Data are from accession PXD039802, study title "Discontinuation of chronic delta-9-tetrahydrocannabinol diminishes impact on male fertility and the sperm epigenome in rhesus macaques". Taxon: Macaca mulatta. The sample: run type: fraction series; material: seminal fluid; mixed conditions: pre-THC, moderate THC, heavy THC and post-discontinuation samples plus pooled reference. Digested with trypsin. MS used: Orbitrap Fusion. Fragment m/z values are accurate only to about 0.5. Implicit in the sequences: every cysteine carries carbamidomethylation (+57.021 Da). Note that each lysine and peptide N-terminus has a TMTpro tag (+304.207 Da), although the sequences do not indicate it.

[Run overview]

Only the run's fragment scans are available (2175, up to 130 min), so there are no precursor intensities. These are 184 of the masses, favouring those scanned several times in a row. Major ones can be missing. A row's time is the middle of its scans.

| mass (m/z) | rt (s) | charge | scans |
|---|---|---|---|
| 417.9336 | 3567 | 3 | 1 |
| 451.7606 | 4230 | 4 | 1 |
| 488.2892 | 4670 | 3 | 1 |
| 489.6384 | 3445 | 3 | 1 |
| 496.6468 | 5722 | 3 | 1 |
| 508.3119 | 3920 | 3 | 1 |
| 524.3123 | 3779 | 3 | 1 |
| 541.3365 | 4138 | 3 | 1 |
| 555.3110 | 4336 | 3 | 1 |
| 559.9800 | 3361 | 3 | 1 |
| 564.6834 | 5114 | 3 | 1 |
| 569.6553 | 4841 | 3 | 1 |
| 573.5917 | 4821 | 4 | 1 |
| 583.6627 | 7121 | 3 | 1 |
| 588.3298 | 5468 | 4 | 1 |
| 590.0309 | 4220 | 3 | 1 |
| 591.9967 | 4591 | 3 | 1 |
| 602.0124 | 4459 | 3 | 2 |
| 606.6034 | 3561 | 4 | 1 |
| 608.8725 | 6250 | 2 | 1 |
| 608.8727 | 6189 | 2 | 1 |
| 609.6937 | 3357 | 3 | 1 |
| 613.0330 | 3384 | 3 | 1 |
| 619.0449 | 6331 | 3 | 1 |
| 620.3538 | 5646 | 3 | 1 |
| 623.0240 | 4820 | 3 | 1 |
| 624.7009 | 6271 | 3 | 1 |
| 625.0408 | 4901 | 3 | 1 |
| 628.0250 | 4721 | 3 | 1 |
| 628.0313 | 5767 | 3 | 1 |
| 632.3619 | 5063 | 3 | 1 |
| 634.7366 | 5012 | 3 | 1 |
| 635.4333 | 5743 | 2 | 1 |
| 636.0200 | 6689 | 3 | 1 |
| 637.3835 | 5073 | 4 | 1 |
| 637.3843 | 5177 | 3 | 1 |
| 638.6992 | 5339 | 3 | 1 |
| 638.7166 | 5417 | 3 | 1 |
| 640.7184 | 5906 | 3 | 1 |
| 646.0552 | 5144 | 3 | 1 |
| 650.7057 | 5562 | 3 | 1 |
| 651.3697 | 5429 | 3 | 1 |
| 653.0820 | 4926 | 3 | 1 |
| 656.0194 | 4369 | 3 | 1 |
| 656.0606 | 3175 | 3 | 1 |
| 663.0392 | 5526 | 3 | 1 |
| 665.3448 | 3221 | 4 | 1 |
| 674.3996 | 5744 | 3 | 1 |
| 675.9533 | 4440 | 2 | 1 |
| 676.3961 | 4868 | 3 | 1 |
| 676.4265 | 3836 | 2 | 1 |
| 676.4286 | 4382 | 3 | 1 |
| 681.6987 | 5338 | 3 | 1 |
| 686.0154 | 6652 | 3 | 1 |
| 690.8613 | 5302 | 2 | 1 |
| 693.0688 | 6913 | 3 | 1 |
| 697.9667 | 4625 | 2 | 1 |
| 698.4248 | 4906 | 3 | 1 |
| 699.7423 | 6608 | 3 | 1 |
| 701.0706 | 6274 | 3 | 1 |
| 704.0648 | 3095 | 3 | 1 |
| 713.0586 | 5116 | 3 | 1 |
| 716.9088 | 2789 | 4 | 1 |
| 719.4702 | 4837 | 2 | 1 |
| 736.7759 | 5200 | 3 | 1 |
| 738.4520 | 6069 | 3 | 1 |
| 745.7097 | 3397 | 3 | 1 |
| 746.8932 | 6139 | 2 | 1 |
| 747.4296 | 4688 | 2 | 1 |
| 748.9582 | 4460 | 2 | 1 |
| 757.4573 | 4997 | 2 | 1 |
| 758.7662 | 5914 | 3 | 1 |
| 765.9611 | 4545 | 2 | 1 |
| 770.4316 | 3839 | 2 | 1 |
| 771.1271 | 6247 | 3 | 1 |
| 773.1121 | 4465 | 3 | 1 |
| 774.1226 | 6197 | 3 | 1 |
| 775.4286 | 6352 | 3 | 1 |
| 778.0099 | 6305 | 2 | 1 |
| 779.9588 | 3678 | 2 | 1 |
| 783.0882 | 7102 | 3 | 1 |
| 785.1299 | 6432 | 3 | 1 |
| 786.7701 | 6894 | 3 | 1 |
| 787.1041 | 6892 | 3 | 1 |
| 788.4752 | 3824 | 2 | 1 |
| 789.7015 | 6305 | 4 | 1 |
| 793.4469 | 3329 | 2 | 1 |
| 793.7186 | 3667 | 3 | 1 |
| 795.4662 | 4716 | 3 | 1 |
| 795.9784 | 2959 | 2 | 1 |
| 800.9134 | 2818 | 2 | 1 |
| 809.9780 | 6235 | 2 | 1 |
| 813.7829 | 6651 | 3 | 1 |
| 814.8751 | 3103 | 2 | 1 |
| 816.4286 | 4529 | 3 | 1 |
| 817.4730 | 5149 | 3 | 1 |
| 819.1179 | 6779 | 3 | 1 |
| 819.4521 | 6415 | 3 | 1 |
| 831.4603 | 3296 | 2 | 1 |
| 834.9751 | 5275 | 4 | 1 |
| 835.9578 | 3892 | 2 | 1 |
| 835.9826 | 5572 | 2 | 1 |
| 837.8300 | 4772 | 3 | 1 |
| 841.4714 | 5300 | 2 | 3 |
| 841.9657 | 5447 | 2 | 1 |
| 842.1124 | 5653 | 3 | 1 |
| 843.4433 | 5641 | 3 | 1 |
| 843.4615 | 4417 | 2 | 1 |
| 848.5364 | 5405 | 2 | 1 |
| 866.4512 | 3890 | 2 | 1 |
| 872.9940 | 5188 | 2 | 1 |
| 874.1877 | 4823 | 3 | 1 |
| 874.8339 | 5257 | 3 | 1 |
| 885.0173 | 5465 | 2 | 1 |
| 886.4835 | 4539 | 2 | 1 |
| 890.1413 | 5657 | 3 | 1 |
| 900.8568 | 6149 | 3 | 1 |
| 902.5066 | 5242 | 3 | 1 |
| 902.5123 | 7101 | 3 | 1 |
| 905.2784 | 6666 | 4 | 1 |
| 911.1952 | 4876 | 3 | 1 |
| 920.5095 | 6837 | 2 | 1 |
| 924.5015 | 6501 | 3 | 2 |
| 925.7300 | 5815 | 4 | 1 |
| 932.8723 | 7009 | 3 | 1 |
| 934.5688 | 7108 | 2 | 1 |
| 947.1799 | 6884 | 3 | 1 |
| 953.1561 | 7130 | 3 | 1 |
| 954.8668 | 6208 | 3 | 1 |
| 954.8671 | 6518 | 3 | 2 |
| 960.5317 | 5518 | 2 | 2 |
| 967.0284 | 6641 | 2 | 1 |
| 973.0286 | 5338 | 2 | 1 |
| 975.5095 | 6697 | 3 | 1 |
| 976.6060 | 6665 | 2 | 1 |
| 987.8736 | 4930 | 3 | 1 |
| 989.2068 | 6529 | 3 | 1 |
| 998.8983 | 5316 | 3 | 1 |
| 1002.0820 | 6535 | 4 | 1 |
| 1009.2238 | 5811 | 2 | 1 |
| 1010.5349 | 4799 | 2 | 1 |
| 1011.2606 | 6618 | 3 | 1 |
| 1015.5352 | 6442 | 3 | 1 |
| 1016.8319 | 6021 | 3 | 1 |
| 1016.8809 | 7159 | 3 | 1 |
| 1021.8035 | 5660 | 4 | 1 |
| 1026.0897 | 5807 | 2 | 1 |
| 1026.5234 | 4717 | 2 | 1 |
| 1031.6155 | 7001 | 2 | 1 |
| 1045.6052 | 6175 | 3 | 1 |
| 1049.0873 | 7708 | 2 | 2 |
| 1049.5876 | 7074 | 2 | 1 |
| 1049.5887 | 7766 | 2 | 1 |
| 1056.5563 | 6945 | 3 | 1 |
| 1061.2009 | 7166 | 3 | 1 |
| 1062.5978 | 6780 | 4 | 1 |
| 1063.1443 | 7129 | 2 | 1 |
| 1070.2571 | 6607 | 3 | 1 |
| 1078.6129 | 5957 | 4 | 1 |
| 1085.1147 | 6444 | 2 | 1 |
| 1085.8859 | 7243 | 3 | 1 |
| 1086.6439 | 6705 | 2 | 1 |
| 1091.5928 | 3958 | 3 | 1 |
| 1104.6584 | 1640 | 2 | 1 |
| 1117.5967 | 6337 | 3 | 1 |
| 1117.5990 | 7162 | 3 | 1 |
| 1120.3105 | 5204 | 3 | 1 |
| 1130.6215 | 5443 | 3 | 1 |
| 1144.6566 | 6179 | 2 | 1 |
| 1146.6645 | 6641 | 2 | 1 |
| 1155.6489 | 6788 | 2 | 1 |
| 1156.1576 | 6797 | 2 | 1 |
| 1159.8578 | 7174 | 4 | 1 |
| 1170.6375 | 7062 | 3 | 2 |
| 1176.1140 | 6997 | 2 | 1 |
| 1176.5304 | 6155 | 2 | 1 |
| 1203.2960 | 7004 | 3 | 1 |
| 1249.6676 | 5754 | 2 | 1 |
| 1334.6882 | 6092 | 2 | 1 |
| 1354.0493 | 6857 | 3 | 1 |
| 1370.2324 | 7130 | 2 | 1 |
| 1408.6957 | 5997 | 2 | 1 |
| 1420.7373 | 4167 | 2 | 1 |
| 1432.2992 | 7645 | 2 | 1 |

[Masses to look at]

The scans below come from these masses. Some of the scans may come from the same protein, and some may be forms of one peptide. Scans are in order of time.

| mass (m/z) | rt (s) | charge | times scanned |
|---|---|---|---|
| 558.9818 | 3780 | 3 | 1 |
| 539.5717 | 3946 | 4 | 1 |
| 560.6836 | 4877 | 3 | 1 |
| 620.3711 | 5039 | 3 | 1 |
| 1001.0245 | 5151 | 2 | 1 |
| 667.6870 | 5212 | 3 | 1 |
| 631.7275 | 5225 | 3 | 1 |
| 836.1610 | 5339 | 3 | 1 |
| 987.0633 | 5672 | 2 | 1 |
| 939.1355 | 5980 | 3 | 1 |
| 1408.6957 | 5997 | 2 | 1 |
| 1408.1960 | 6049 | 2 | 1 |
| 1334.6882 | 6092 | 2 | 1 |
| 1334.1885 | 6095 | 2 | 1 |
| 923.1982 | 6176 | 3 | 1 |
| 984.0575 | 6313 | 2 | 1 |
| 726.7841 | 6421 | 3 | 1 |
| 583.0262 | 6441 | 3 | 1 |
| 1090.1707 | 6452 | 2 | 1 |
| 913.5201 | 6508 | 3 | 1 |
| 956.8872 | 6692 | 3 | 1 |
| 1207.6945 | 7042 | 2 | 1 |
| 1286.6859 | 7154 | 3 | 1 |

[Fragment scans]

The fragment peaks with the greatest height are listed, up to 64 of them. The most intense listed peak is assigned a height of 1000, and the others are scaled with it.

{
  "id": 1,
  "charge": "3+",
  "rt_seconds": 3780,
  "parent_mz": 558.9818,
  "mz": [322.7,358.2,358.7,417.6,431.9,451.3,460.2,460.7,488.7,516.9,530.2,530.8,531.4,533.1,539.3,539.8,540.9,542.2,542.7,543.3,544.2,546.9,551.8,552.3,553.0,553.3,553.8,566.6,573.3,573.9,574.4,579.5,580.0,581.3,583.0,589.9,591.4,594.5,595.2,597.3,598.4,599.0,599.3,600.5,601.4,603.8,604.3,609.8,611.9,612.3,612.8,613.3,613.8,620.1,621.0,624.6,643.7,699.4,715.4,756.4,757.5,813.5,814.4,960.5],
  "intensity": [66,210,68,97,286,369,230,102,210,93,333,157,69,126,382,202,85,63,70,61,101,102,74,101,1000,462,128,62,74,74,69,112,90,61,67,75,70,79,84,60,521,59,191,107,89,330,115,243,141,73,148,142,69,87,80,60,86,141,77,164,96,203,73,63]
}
What each peak is: y1 +K (451.3) | y2 +F (598.4) | y3 +T (699.4) | y4 +G (756.4) | y5 +G (813.5) | y6 +F (960.5) | y8++ +AA (551.8) | b2 +MH (573.3) | b3++ +A (322.7) | b4 +A (715.4) | b4++ (358.2) | b5++ +F (431.9) | b6++ +G (460.2) | b7++ +G (488.7) | b8++ +T (539.3) | b9++ +F (612.8) | y2-NH3 (581.3) | b8-H2O++ (530.2) | b9-H2O++ (603.8) | precursor-H2O+++ (553.0) | y4 iso1 (757.5) | y5 iso1 (814.4)
Leading candidate: MHAAFGGTFK [very strong, 99%]

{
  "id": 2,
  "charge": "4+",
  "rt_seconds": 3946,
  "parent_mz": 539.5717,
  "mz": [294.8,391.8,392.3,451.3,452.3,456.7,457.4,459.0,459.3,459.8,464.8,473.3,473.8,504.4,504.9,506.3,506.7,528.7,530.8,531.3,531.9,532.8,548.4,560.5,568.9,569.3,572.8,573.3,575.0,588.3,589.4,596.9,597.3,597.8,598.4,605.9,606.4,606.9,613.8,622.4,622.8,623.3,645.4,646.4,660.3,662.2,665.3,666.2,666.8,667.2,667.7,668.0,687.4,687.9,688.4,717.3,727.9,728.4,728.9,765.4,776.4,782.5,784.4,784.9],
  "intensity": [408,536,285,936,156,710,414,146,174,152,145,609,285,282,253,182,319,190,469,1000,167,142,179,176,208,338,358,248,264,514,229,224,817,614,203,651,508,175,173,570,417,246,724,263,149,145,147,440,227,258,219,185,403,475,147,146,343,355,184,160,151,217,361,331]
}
What each peak is: y1 +K (451.3) | y2 +H (588.3) | y6++ (506.7) | y8++ +QA (605.9) | y9++ +Y (687.9) | b2 +LL (531.3) | b3 +N (645.4) | b4 +H (782.5) | b4++ (391.8) | b5++ +Y (473.3) | b7++ +QA (572.8) | b8++ +V (622.4) | b10++ +PN (727.9) | b11++ +L (784.4) | b4-NH3 (765.4) | y1 iso1 (452.3) | y2 iso1 (589.4) | b3 iso1 (646.4)
Leading candidate: LLNHYQAVPNLHK [very strong, 99%]

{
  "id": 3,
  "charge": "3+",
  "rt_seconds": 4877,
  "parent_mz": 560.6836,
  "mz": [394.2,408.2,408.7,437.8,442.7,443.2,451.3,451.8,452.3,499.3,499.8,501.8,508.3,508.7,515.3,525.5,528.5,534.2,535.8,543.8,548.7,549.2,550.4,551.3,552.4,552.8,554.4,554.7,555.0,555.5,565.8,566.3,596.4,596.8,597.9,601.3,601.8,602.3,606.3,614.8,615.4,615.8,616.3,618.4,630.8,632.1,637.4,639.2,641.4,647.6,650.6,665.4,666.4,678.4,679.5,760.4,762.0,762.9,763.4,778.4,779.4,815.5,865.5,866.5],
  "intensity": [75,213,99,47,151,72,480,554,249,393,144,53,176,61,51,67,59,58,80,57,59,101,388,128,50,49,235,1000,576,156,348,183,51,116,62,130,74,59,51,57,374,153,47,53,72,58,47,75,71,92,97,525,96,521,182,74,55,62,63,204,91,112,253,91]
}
What each peak is: y1 +K (451.3) | y2 +V (550.4) | y3 +D (665.4) | y4 +L (778.4) | y5 +S (865.5) | y6++ +H (501.8) | b3 +IFL (678.4) | b4 +H (815.5) | b4++ (408.2) | b5++ +S (451.8) | b6++ +L (508.3) | b7++ +D (565.8) | b8++ +V (615.4) | b5-H2O++ (442.7) | b6-H2O++ (499.3) | precursor-H2O+++ (554.7) | y2 iso1 (551.3) | y3 iso1 (666.4) | b3 iso1 (679.5) | y4 iso1 (779.4) | y5 iso1 (866.5)
Leading candidate: IFLHSLDVK [very strong, 99%]

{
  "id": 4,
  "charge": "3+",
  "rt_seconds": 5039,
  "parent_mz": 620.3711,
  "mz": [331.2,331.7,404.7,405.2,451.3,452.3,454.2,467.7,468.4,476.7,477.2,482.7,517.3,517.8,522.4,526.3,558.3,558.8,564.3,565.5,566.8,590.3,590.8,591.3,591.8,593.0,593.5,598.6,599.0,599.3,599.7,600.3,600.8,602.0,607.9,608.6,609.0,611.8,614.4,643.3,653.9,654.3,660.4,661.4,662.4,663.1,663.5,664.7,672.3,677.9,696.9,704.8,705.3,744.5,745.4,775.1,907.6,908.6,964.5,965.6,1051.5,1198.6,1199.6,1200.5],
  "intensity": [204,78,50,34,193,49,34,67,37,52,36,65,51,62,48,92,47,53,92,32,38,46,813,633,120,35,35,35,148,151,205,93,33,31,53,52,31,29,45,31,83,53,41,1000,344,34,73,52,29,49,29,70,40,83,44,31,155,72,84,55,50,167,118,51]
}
What each peak is: y1 +K (451.3) | y2 +L (564.3) | y3 +P (661.4) | y3++ (331.2) | y4++ +M[Oxidation] (404.7) | y6++ +GS (476.7) | y7++ +Y (558.3) | b4 (744.5) | b5 +Y (907.6) | b5++ (454.2) | b6 +G (964.5) | b6++ (482.7) | b7++ +S (526.3) | b8 +M[Oxidation] (1198.6) | b8++ (599.7) | b10++ +PL (704.8) | b8-H2O++ (590.8) | y1 iso1 (452.3) | y2 iso1 (565.5) | y3 iso1 (662.4) | b4 iso1 (745.4) | b5 iso1 (908.6) | b6 iso1 (965.6) | b8 iso1 (1199.6)
Leading candidate: LVNIYGSM[Oxidation]PLK [very strong, 99%]

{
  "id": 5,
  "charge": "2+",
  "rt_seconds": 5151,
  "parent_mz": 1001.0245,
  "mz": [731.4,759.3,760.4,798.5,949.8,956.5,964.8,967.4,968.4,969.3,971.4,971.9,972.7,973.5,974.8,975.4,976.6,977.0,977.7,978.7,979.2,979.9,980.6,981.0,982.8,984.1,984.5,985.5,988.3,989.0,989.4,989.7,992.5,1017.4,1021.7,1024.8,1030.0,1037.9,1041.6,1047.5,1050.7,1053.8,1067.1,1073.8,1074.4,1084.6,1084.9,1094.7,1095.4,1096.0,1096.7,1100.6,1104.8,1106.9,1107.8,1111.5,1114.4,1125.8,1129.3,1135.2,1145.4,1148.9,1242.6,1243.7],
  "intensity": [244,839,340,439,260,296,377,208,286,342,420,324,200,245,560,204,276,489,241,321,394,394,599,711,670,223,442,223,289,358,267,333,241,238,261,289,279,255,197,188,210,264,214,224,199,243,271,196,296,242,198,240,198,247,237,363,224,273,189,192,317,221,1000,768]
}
What each peak is: y4 (798.5) | y7 +PSY (1145.4) | y8 +P (1242.6) | b3 +CFF (759.3) | a3 (731.4) | b3 iso1 (760.4) | y8 iso1 (1243.7)
Leading candidate: CFFPPSYPSYK [very weak, 25%]

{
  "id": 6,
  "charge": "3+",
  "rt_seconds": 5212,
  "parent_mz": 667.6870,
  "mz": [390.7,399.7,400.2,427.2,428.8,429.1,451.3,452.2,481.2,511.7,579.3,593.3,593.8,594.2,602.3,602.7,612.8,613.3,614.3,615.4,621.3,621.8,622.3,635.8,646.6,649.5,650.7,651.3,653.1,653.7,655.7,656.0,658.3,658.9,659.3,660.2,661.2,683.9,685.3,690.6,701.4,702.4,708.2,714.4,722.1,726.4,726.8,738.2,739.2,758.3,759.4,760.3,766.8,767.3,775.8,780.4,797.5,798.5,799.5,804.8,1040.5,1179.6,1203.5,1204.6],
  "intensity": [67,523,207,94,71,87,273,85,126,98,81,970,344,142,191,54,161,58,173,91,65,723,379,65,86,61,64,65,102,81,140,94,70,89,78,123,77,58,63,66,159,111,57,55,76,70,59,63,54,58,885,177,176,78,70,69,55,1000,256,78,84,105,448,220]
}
What each peak is: y1 +K (451.3) | y2 +Y (614.3) | y3 +S (701.4) | y4 +P (798.5) | y4++ (399.7) | y5++ +Y (481.2) | y8++ +PPS (621.8) | b3 +CFF (759.4) | b6 +PPS (1040.5) | b7 +Y (1203.5) | b7++ (602.3) | b10++ +PSY (775.8) | y4-H2O (780.4) | y8-H2O++ (612.8) | b7-H2O++ (593.3) | b9-H2O++ (685.3) | y1 iso1 (452.2) | y2 iso1 (615.4) | b3 iso1 (760.3) | y4 iso1 (799.5) | b7 iso1 (1204.6)
Leading candidate: CFFPPSYPSYK [very strong, 99%]

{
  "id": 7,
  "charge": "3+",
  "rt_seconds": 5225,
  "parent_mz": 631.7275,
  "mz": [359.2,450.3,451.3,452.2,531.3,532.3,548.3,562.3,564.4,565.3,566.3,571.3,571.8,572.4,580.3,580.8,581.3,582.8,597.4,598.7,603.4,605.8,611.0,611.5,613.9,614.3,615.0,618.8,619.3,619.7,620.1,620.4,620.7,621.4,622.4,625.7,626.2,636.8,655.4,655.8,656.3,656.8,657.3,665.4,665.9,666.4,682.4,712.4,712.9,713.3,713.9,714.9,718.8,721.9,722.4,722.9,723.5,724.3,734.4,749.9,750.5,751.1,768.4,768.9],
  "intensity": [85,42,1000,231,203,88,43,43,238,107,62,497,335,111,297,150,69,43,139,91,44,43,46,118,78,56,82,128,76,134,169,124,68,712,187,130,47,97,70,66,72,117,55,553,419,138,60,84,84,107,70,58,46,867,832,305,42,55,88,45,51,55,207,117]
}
What each peak is: y1 +K (451.3) | y2 +L (564.4) | y3 +G (621.4) | y4 +L (734.4) | b2 +LL (531.3) | b8++ (580.3) | b9++ +L (636.8) | b10++ +G (665.4) | b11++ +L (721.9) | b8-H2O++ (571.3) | y1 iso1 (452.2) | b2 iso1 (532.3) | y2 iso1 (565.3) | y3 iso1 (622.4)
Leading candidate: LLPTNTNTLGLK [very strong, 99%]

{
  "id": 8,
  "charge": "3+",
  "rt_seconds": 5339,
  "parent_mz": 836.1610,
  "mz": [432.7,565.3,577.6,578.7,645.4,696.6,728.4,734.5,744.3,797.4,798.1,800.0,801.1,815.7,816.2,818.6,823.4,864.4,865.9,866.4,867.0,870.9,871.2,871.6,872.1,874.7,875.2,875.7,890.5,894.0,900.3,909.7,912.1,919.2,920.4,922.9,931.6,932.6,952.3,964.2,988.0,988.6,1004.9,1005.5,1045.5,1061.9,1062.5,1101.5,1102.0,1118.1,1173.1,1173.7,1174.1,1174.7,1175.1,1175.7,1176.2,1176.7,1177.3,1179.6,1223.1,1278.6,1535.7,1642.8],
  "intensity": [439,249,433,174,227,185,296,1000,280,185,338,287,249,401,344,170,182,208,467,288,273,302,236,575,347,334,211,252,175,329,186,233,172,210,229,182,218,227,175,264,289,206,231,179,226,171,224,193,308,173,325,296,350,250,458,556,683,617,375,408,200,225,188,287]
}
What each peak is: y4 (864.4) | y4++ (432.7) | y7 +SLD (1179.6) | y8 +V (1278.6) | y9++ +L (696.6) | y11 +GS (1535.7) | y14++ +VQV (931.6) | y16++ +VQ (1045.5) | b3 +LVQ (645.4) | b4 +V (744.3) | b13 (1642.8) | b15++ +CK (1118.1)
Leading candidate: LVQVQVGSLVSLDCKPR [strong, 90%]

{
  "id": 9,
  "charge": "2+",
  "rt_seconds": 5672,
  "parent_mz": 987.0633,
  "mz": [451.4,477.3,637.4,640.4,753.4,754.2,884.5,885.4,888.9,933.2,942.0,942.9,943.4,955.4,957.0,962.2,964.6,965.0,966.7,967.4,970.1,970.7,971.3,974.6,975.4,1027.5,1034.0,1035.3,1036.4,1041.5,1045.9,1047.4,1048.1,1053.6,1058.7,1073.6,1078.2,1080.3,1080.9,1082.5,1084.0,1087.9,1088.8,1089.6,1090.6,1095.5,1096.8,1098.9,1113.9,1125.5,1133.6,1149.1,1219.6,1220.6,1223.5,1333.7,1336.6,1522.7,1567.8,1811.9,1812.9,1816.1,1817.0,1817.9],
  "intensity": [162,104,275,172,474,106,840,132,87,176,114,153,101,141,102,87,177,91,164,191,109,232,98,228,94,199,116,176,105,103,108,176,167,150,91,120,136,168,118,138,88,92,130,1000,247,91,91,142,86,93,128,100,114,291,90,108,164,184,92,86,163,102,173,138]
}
What each peak is: y1 +K (451.4) | y2 +W (637.4) | y6 (1089.6) | y7 +M (1220.6) | y8 +L (1333.7) | y10 +AY (1567.8) | b2 +TA (477.3) | b3 +Y (640.4) | b4 +L (753.4) | b5 +M (884.5) | b7 +PN (1095.5) | b8 +Q (1223.5) | b9 +L (1336.6) | b10 +W (1522.7) | y5-H2O (974.6) | b4 iso1 (754.2) | b5 iso1 (885.4) | y5-H2O iso1 (975.4) | y6 iso1 (1090.6)
Leading candidate: TAYLMPNQLWK [very strong, 99%]

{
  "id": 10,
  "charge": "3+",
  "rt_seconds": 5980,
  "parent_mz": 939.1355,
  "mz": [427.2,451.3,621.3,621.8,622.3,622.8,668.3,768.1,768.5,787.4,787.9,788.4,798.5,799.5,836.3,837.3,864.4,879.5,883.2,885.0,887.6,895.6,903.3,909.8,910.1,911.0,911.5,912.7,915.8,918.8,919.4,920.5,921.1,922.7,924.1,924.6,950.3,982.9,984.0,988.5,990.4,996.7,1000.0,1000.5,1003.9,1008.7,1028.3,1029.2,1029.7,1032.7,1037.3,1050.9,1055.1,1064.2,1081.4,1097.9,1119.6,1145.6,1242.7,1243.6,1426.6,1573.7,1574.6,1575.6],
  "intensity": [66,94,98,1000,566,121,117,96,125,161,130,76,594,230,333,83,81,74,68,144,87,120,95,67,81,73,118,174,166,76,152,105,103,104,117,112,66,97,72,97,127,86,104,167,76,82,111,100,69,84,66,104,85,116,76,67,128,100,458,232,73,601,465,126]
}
Compared with scan 6, the neutral mass is about 814.35 Da heavier. Shared peaks include scan 6's y1, y4 and y8++. Shifted by that mass: that scan's b3 to 1573.7 (b10 here).
What each peak is: y1 +K (451.3) | y4 +PSY (798.5) | y7 +PSY (1145.6) | y8 +P (1242.7) | y8++ (621.8) | y13++ (990.4) | b7 (1119.6) | b9 +CF (1426.6) | b10 +F (1573.7) | b10++ (787.4) | b13-H2O++ (918.8) | b14-H2O++ (1000.5) | b5 or b11++ (836.3) | y4 iso1 (799.5) | y8 iso1 (1243.6) | b10 iso1 (1574.6)
Leading candidate: AQM[Oxidation]GQPWCFFPPSYPSYK [strong, 90%]

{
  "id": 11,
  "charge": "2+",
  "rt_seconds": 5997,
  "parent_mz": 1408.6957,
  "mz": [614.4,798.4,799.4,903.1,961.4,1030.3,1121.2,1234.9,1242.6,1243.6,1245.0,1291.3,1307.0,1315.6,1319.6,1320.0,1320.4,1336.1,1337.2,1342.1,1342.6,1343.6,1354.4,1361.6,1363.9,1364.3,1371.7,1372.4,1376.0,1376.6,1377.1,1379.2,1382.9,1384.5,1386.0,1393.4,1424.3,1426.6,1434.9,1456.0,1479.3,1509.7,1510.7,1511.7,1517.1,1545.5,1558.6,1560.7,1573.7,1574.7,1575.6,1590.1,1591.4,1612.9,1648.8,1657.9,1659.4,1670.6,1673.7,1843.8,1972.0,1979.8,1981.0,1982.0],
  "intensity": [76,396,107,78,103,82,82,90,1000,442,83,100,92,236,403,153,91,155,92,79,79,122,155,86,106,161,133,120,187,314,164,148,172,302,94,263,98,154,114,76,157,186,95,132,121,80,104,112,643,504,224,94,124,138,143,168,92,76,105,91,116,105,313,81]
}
What each peak is: y2 +YK (614.4) | y4 +PS (798.4) | y5 +Y (961.4) | y8 +PPS (1242.6) | y13 (1979.8) | b9 (1426.6) | b10 +F (1573.7) | b11 +P (1670.6) | y9-H2O (1371.7) | a10 (1545.5) | y4 iso1 (799.4) | y8 iso1 (1243.6) | b10 iso1 (1574.7)
Leading candidate: AQM[Oxidation]GQPWCFFPPSYPSYK selected as M+1 [moderate, 75%]

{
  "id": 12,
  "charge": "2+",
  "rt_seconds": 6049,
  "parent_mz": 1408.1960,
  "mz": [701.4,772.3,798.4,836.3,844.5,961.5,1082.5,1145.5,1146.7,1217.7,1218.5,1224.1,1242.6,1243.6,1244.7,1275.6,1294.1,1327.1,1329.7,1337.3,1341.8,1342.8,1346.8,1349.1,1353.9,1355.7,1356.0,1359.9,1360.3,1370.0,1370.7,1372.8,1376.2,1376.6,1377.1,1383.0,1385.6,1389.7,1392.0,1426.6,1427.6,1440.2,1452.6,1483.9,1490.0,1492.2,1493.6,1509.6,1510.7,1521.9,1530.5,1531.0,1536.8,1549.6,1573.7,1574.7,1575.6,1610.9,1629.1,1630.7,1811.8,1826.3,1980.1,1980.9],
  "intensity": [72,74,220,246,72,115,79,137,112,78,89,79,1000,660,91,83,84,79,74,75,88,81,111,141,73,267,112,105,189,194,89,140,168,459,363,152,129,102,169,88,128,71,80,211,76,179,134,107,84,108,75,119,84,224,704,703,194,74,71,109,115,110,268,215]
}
The same neutral mass as scan 10, in a different charge state. Recurring here: scan 10's b9, b10, y4, y7 and y8.
What each peak is: y3 +SYK (701.4) | y4 +P (798.4) | y5 +Y (961.5) | y7 +PS (1145.5) | y8 +P (1242.6) | y9 +F (1389.7) | y10 +F (1536.8) | y13 +PWC (1980.1) | b5 (836.3) | b9 (1426.6) | b10 +F (1573.7) | y7 iso1 (1146.7) | y8 iso1 (1243.6) | b10 iso1 (1574.7) | y13 iso1 (1980.9)
Leading candidate: AQM[Oxidation]GQPWCFFPPSYPSYK [strong, 90%]

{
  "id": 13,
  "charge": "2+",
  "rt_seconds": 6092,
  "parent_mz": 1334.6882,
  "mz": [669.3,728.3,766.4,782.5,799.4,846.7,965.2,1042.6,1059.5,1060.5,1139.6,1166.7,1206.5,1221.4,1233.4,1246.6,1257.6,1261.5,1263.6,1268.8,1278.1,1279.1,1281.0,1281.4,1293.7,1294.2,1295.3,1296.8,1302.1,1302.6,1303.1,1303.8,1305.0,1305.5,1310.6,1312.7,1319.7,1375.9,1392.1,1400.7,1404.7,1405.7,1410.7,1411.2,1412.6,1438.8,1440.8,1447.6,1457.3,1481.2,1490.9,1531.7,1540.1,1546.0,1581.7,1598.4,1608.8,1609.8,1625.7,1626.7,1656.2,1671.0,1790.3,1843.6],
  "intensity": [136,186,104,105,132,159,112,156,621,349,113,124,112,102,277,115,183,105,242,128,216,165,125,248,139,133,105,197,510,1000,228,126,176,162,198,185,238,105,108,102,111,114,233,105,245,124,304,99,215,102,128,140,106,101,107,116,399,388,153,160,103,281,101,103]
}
What each peak is: y3 +NYK (728.3) | y4 +A (799.4) | y6 +PY (1059.5) | y7 +F (1206.5) | y8 +G (1263.6) | y9 +F (1410.7) | y11 +SQ (1625.7) | b3 +YSN (669.3) | b4 +I (782.5) | b6 +M[Oxidation]I (1042.6) | b8 +SQ (1257.6) | b9 +F (1404.7) | b11 +GF (1608.8) | y8-NH3 (1246.6) | y6 iso1 (1060.5) | b9 iso1 (1405.7) | b11 iso1 (1609.8) | y11 iso1 (1626.7)
Leading candidate: YSNIM[Oxidation]ISQFGFPYANYK selected as M+1 [moderate, 80%] / YSNIM[Oxidation]ISQ[Deamidated]FGFPYANYK [very weak, 15%]

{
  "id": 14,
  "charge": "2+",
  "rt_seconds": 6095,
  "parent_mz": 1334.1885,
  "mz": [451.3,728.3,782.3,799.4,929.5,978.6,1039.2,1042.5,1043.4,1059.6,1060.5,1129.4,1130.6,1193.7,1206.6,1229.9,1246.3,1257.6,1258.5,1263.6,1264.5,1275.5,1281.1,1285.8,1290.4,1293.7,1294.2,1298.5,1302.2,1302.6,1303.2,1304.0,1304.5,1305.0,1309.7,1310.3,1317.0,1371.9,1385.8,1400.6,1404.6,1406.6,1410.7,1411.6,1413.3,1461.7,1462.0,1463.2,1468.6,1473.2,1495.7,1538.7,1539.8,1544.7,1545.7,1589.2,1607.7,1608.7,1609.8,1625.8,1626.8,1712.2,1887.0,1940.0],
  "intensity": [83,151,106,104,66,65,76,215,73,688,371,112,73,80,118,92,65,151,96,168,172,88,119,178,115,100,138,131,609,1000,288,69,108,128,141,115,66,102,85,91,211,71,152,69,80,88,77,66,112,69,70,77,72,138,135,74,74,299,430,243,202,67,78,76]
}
What each peak is: y1 +K (451.3) | y3 +NY (728.3) | y4 +A (799.4) | y6 +PY (1059.6) | y7 +F (1206.6) | y8 +G (1263.6) | y9 +F (1410.7) | y10 +Q (1538.7) | y11 +S (1625.8) | b4 (782.3) | b5 +M[Oxidation] (929.5) | b6 +I (1042.5) | b8 +SQ (1257.6) | b9 +F (1404.6) | b10 +G (1461.7) | b11 +F (1608.7) | b14 +PYA (1940.0) | y11-H2O (1607.7) | b6 iso1 (1043.4) | y6 iso1 (1060.5) | b8 iso1 (1258.5) | y9 iso1 (1411.6) | y10 iso1 (1539.8) | y11 iso1 (1626.8)
Leading candidate: YSNIM[Oxidation]ISQFGFPYANYK [very strong, 99%]

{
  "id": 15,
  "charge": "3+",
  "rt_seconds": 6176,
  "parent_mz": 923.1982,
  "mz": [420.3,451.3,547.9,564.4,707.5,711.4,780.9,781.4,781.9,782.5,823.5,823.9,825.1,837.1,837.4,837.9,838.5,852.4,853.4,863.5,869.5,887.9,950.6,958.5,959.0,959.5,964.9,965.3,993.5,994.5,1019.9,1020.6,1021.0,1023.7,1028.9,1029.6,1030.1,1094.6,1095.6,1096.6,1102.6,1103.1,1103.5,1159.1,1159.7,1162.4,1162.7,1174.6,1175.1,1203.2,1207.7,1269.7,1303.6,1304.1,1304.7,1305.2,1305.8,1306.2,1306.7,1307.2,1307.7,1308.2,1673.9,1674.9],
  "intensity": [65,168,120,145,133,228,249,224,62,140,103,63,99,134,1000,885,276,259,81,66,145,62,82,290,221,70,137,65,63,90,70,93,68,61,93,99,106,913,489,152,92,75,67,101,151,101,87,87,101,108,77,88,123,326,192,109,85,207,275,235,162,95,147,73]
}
What each peak is: y1 +K (451.3) | y2 +L (564.4) | y3 +F (711.4) | y4 +A (782.5) | y5 +S (869.5) | y7 +PQ (1094.6) | y7++ (547.9) | y8 +L (1207.7) | y11++ +KEF (958.5) | y15++ (1175.1) | b1 +D (420.3) | b5 (852.4) | b7++ +KE (707.5) | b8++ +F (780.9) | b9 +L (1673.9) | b9++ (837.4) | b12++ +PQS (993.5) | b13++ +A (1028.9) | b14++ +F (1102.6) | b15++ +L (1159.1) | b13-H2O++ (1019.9) | b5 iso1 (853.4) | y7 iso1 (1095.6) | b9 iso1 (1674.9)
Leading candidate: DLFGDKEFLPQSAFLK [very strong, 99%]

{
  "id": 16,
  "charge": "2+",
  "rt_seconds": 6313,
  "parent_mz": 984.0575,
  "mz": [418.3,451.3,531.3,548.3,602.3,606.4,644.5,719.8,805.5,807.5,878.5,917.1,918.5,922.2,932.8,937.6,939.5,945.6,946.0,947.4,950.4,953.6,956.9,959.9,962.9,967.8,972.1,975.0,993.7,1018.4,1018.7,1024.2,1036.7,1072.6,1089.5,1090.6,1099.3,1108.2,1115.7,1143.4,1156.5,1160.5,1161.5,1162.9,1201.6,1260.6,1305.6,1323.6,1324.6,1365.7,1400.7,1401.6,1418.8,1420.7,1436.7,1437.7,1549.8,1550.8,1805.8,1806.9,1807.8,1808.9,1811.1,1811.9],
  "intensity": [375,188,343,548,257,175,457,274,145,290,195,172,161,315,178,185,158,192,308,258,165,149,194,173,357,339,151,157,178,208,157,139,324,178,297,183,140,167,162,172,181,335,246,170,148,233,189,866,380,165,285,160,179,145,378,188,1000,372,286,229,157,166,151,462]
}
What each peak is: y6 (602.3) | y10 (1018.4) | y11 +A (1089.5) | y12 +A (1160.5) | y13 +Y (1323.6) | y14 +I (1436.7) | y15 +L (1549.8) | b1 +L (418.3) | b2 +L (531.3) | b3 +I (644.5) | b4 +Y (807.5) | b5 +A (878.5) | b7 +AS (1036.7) | b10 +SLE (1365.7) | y13-H2O (1305.6) | y14-H2O (1418.8) | precursor-H2O++ (975.0) | y11 iso1 (1090.6) | y12 iso1 (1161.5) | y13 iso1 (1324.6) | y14 iso1 (1437.7) | y15 iso1 (1550.8)
Leading candidate: LLIYAASSLESGVPSR [very strong, 99%]

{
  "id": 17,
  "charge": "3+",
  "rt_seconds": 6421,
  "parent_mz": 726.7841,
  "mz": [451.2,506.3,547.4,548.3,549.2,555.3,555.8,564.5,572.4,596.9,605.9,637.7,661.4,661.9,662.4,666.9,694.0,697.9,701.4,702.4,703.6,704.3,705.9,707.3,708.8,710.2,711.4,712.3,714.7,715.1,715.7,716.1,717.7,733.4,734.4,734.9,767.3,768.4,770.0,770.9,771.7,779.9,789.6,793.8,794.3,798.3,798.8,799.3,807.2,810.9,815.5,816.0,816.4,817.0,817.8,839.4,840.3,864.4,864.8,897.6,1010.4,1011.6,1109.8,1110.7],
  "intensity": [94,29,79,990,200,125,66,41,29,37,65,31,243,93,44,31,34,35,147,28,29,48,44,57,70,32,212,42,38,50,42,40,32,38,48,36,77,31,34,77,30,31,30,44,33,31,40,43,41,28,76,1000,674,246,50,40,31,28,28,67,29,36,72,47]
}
What each peak is: y1 +K (451.2) | y2 +P (548.3) | y3 +Y (711.4) | y4 +Q (839.4) | b4 (701.4) | b6 +PV (897.6) | b8 +IV (1109.8) | b8++ (555.3) | b12++ (816.0) | b10-H2O++ (661.4) | y2 iso1 (549.2) | b4 iso1 (702.4) | y3 iso1 (712.3) | b8 iso1 (1110.7)
Leading candidate: ILGIPVIVTEQYPK [very strong, 99%]

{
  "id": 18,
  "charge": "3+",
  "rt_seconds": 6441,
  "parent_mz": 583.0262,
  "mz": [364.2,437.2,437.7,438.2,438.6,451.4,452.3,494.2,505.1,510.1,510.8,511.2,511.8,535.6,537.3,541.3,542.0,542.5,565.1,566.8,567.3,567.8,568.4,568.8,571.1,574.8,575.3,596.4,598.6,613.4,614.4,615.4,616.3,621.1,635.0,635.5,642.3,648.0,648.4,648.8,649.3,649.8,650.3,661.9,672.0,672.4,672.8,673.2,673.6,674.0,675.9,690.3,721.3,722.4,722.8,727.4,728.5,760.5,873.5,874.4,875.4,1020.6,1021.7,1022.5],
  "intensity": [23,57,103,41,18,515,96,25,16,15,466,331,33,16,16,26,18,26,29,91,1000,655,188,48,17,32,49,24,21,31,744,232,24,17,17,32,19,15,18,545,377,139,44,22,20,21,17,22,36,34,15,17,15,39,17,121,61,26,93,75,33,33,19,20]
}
What each peak is: y1 +K (451.4) | y2 +Y (614.4) | y3 +L (727.4) | y3++ (364.2) | y5++ +LF (494.2) | b4 (760.5) | b5 +L (873.5) | b6 +F (1020.6) | b6++ (510.8) | b7++ +L (567.3) | b8++ +Y (648.8) | y2-H2O (596.4) | y4++ or b5++ (437.7) | y1 iso1 (452.3) | y2 iso1 (615.4) | y3 iso1 (728.5) | b6 iso1 (1021.7)
Leading candidate: IQDVLFLYK [very strong, 99%]

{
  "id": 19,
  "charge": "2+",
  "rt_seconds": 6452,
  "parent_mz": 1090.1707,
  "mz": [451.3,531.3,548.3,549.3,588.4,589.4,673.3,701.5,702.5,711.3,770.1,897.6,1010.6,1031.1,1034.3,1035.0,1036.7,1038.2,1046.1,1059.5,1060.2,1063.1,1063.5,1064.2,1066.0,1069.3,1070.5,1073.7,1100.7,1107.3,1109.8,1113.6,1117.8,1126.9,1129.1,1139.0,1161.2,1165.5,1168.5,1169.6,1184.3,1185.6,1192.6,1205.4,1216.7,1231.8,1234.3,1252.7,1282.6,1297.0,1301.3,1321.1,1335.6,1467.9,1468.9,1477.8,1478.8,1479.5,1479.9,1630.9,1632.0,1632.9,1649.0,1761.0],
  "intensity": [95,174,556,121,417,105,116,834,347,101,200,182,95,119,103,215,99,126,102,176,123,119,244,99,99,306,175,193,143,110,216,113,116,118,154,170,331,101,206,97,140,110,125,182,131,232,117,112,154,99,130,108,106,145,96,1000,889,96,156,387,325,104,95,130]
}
Compared with scan 17, the neutral mass is about 1.00 Da heavier. Shared peaks include that scan's b4, b6, b8, y1, y2 and y3.
What each peak is: y1 +K (451.3) | y2 +P (548.3) | y3 +Y (711.3) | y6 +TEQ[Deamidated] (1070.5) | y7 +V (1169.6) | y8 +I (1282.6) | y10 +PV (1478.8) | y12 +GI (1649.0) | b2 +IL (531.3) | b3 +G (588.4) | b4 +I (701.5) | b6 +PV (897.6) | b7 +I (1010.6) | b8 +V (1109.8) | y2 iso1 (549.3) | b3 iso1 (589.4) | b4 iso1 (702.5)
Leading candidate: ILGIPVIVTEQ[Deamidated]YPK [moderate, 70%] / ILGIPVIVTEQYPK selected as M+1 [very weak, 20%]

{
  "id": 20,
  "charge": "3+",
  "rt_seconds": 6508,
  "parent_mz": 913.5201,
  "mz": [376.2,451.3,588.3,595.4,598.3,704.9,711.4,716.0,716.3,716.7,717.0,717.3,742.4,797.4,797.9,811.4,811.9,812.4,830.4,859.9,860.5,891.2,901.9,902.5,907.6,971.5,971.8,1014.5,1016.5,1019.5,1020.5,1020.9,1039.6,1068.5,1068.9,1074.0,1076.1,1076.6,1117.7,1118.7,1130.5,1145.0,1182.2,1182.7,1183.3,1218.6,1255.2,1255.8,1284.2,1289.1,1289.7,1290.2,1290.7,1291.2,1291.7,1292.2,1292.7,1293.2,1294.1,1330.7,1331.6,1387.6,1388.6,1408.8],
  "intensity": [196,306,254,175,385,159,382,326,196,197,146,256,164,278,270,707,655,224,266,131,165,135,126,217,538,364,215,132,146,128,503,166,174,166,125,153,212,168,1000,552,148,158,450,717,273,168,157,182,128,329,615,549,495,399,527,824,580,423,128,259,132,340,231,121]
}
What each peak is: y1 +K (451.3) | y2 +F (598.3) | y3 +I (711.4) | y5 +PV (907.6) | y6 +I (1020.5) | y7 +P (1117.7) | y10 +GPH (1408.8) | y10++ (704.9) | y16++ (1076.1) | y18++ +PD (1182.2) | b1 +A (376.2) | b3 +PD (588.3) | b4 +E (717.3) | b5 +L (830.4) | b6 +W (1016.5) | b7 +N (1130.5) | b9 +SL (1330.7) | b10 +G (1387.6) | b12++ +PH (811.4) | b13++ +P (859.9) | b16++ +IPV (1014.5) | b18++ +IF (1145.0) | y7 iso1 (1118.7) | b9 iso1 (1331.6) | b10 iso1 (1388.6)
Leading candidate: APDELWNSLGPHPIPVIFK [very strong, 99%]

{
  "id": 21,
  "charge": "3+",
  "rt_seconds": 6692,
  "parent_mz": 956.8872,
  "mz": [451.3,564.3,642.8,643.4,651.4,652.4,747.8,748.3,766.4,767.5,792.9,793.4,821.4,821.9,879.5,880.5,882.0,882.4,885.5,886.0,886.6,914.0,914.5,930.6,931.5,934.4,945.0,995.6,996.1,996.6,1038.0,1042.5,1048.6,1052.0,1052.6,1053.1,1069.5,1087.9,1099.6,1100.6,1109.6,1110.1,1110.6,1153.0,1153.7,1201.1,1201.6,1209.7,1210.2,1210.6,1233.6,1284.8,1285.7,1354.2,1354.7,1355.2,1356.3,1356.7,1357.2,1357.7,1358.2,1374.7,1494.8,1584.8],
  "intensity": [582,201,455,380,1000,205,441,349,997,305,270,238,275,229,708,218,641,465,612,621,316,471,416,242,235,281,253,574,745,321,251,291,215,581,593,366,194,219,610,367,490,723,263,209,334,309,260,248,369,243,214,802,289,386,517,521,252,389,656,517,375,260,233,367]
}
What each peak is: y1 +K (451.3) | y2 +L (564.3) | y3 +S (651.4) | y4 +D (766.4) | y5 +I (879.5) | y6 +Y (1042.5) | y7 +G (1099.6) | y9 +FQ (1374.7) | y11 +PI (1584.8) | y11++ (792.9) | y19++ (1233.6) | b9 (1284.8) | b9++ (642.8) | b11 +PI (1494.8) | b11++ (747.8) | b12++ +F (821.4) | b13++ +Q (886.0) | b15++ +GY (995.6) | b16++ +I (1052.6) | b17++ +D (1109.6) | b18++ +S (1153.0) | y13++ or b14++ (914.0) | b19++ or y8-H2O (1209.7) | y3 iso1 (652.4) | y4 iso1 (767.5) | y5 iso1 (880.5) | y7 iso1 (1100.6) | b9 iso1 (1285.7)
Leading candidate: VGTRPINLEPIFQGYIDSLK [very strong, 99%]

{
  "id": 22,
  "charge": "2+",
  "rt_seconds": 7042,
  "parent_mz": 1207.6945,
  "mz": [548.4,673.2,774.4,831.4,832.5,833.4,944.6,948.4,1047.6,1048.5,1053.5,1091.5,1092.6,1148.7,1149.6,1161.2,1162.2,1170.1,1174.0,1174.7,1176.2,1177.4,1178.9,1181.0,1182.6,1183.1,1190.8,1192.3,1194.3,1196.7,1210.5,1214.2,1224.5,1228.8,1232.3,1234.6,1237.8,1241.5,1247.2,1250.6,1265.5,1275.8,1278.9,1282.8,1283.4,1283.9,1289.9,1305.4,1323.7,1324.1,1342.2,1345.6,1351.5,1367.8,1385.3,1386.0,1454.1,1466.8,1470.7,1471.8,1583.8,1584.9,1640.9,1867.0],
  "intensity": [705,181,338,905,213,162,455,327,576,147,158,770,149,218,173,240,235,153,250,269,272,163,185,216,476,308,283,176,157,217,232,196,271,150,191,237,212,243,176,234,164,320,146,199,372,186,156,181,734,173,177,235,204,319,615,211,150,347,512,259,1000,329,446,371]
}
What each peak is: y2 +PK (548.4) | y4 +PE (774.4) | y5 +G (831.4) | y6 +L (944.6) | y7 +F (1091.5) | y9 +YI (1367.8) | y10 +V (1466.8) | b7 (948.4) | b8 +V (1047.6) | b9 +Y (1210.5) | b10 +I (1323.7) | b11 +F (1470.7) | b12 +L (1583.8) | b13 +G (1640.9) | b15 +PE (1867.0) | y5 iso1 (832.5) | b8 iso1 (1048.5) | y7 iso1 (1092.6) | b11 iso1 (1471.8) | b12 iso1 (1584.9)
Leading candidate: STGGILDVYIFLGPEPK [very strong, 99%]

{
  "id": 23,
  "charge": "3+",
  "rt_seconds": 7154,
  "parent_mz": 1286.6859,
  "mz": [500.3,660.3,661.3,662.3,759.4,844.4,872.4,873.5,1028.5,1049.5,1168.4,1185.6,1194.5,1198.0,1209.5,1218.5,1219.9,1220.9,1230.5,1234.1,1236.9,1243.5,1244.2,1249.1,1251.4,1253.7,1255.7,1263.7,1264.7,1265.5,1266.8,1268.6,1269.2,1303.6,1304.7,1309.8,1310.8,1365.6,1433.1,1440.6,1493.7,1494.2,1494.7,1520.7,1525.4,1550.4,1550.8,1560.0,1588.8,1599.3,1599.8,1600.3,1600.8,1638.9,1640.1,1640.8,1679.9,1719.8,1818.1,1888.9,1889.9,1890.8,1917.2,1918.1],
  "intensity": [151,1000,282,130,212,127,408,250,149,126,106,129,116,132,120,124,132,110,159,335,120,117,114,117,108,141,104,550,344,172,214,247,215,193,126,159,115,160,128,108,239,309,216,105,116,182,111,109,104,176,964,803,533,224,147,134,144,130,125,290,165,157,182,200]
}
What each peak is: y4 (500.3) | y5 +C (660.3) | y6 +V (759.4) | y7 +L (872.4) | y9 +GV (1028.5) | y12 +STS (1303.6) | b8 (1168.4) | b12 (1638.9) | b14 +SY (1888.9) | b27++ (1599.8) | b28++ +C (1679.9) | b9-H2O (1263.7) | a9 (1253.7) | y5 iso1 (661.3) | y7 iso1 (873.5) | b9-H2O iso1 (1264.7) | y12 iso1 (1304.7) | b12 iso1 (1640.1) | b14 iso1 (1889.9)
Leading candidate: VFENTDASLPFISYPQILTLSTSGVLVCPDLR selected as M+1 [strong, 85%]

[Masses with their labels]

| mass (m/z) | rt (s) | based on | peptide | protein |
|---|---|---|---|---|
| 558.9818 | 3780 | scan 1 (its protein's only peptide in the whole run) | MHAAFGGTFK | PLTP (rests on one peptide) |
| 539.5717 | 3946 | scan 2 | LLNHYQAVPNLHK | EXTL2 |
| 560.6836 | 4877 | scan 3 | IFLHSLDVK | BPIFA2 |
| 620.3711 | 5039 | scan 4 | LVNIYGSM[Oxidation]PLK | EXTL2 |
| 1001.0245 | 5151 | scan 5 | CFFPPSYPSYK (only a guess) | GAA, if the peptide is right |
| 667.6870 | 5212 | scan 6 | CFFPPSYPSYK | GAA |
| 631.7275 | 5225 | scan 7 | LLPTNTNTLGLK | BPIFA2 |
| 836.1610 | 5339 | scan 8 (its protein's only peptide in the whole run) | LVQVQVGSLVSLDCKPR | CNTN3 (rests on one peptide) |
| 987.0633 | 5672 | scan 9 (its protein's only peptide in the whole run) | TAYLMPNQLWK | Uncharacterized protein (A0A5F7ZX84) (rests on one peptide) |
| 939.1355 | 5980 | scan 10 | AQM[Oxidation]GQPWCFFPPSYPSYK | GAA |
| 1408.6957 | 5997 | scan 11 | AQM[Oxidation]GQPWCFFPPSYPSYK selected as M+1 (uncertain) | GAA, if the peptide is right |
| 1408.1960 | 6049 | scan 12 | AQM[Oxidation]GQPWCFFPPSYPSYK | GAA |
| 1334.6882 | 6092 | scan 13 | YSNIM[Oxidation]ISQFGFPYANYK selected as M+1 (uncertain) | EXTL2 |
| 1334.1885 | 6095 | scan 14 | YSNIM[Oxidation]ISQFGFPYANYK | EXTL2 |
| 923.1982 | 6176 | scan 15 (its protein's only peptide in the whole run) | DLFGDKEFLPQSAFLK | LIPA (rests on one peptide) |
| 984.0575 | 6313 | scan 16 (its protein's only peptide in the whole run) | LLIYAASSLESGVPSR | IGKV1-36 (rests on one peptide) |
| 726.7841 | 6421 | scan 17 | ILGIPVIVTEQYPK | ISOC1 |
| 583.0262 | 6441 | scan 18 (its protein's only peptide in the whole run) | IQDVLFLYK | FAM234A (rests on one peptide) |
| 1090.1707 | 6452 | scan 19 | ILGIPVIVTEQ[Deamidated]YPK (uncertain) | ISOC1 |
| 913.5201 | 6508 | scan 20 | APDELWNSLGPHPIPVIFK | EXTL2 |
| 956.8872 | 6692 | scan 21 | VGTRPINLEPIFQGYIDSLK | KRT2 of Homo sapiens (or a close relative), a contaminant |
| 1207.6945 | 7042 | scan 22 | STGGILDVYIFLGPEPK | GAA |
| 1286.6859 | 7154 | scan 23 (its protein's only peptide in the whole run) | VFENTDASLPFISYPQILTLSTSGVLVCPDLR selected as M+1 | Interleukin-1 receptor type 2 (A0A8J8XTE9) (rests on one peptide) |

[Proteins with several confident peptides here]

- Scans 2, 4, 13, 14 and 20: 4 peptides of Exostosin-like 2 (EXTL2, A0A5F8AMM9). These scans cover residues 101-113, 125-143 and 319-346 of its 349 residues.
- Scans 3 and 7: 2 peptides of BPI fold containing family A member 2 (BPIFA2, A0A5F7ZW96). These scans cover residues 92-103 and 222-230 of its 249 residues.
- Scans 6, 10, 12 and 22: 3 peptides of Lysosomal alpha-glucosidase (GAA, F7AD90). These scans cover residues 120-137 and 332-348 of its 952 residues. Scans 5 and 11 may belong here too.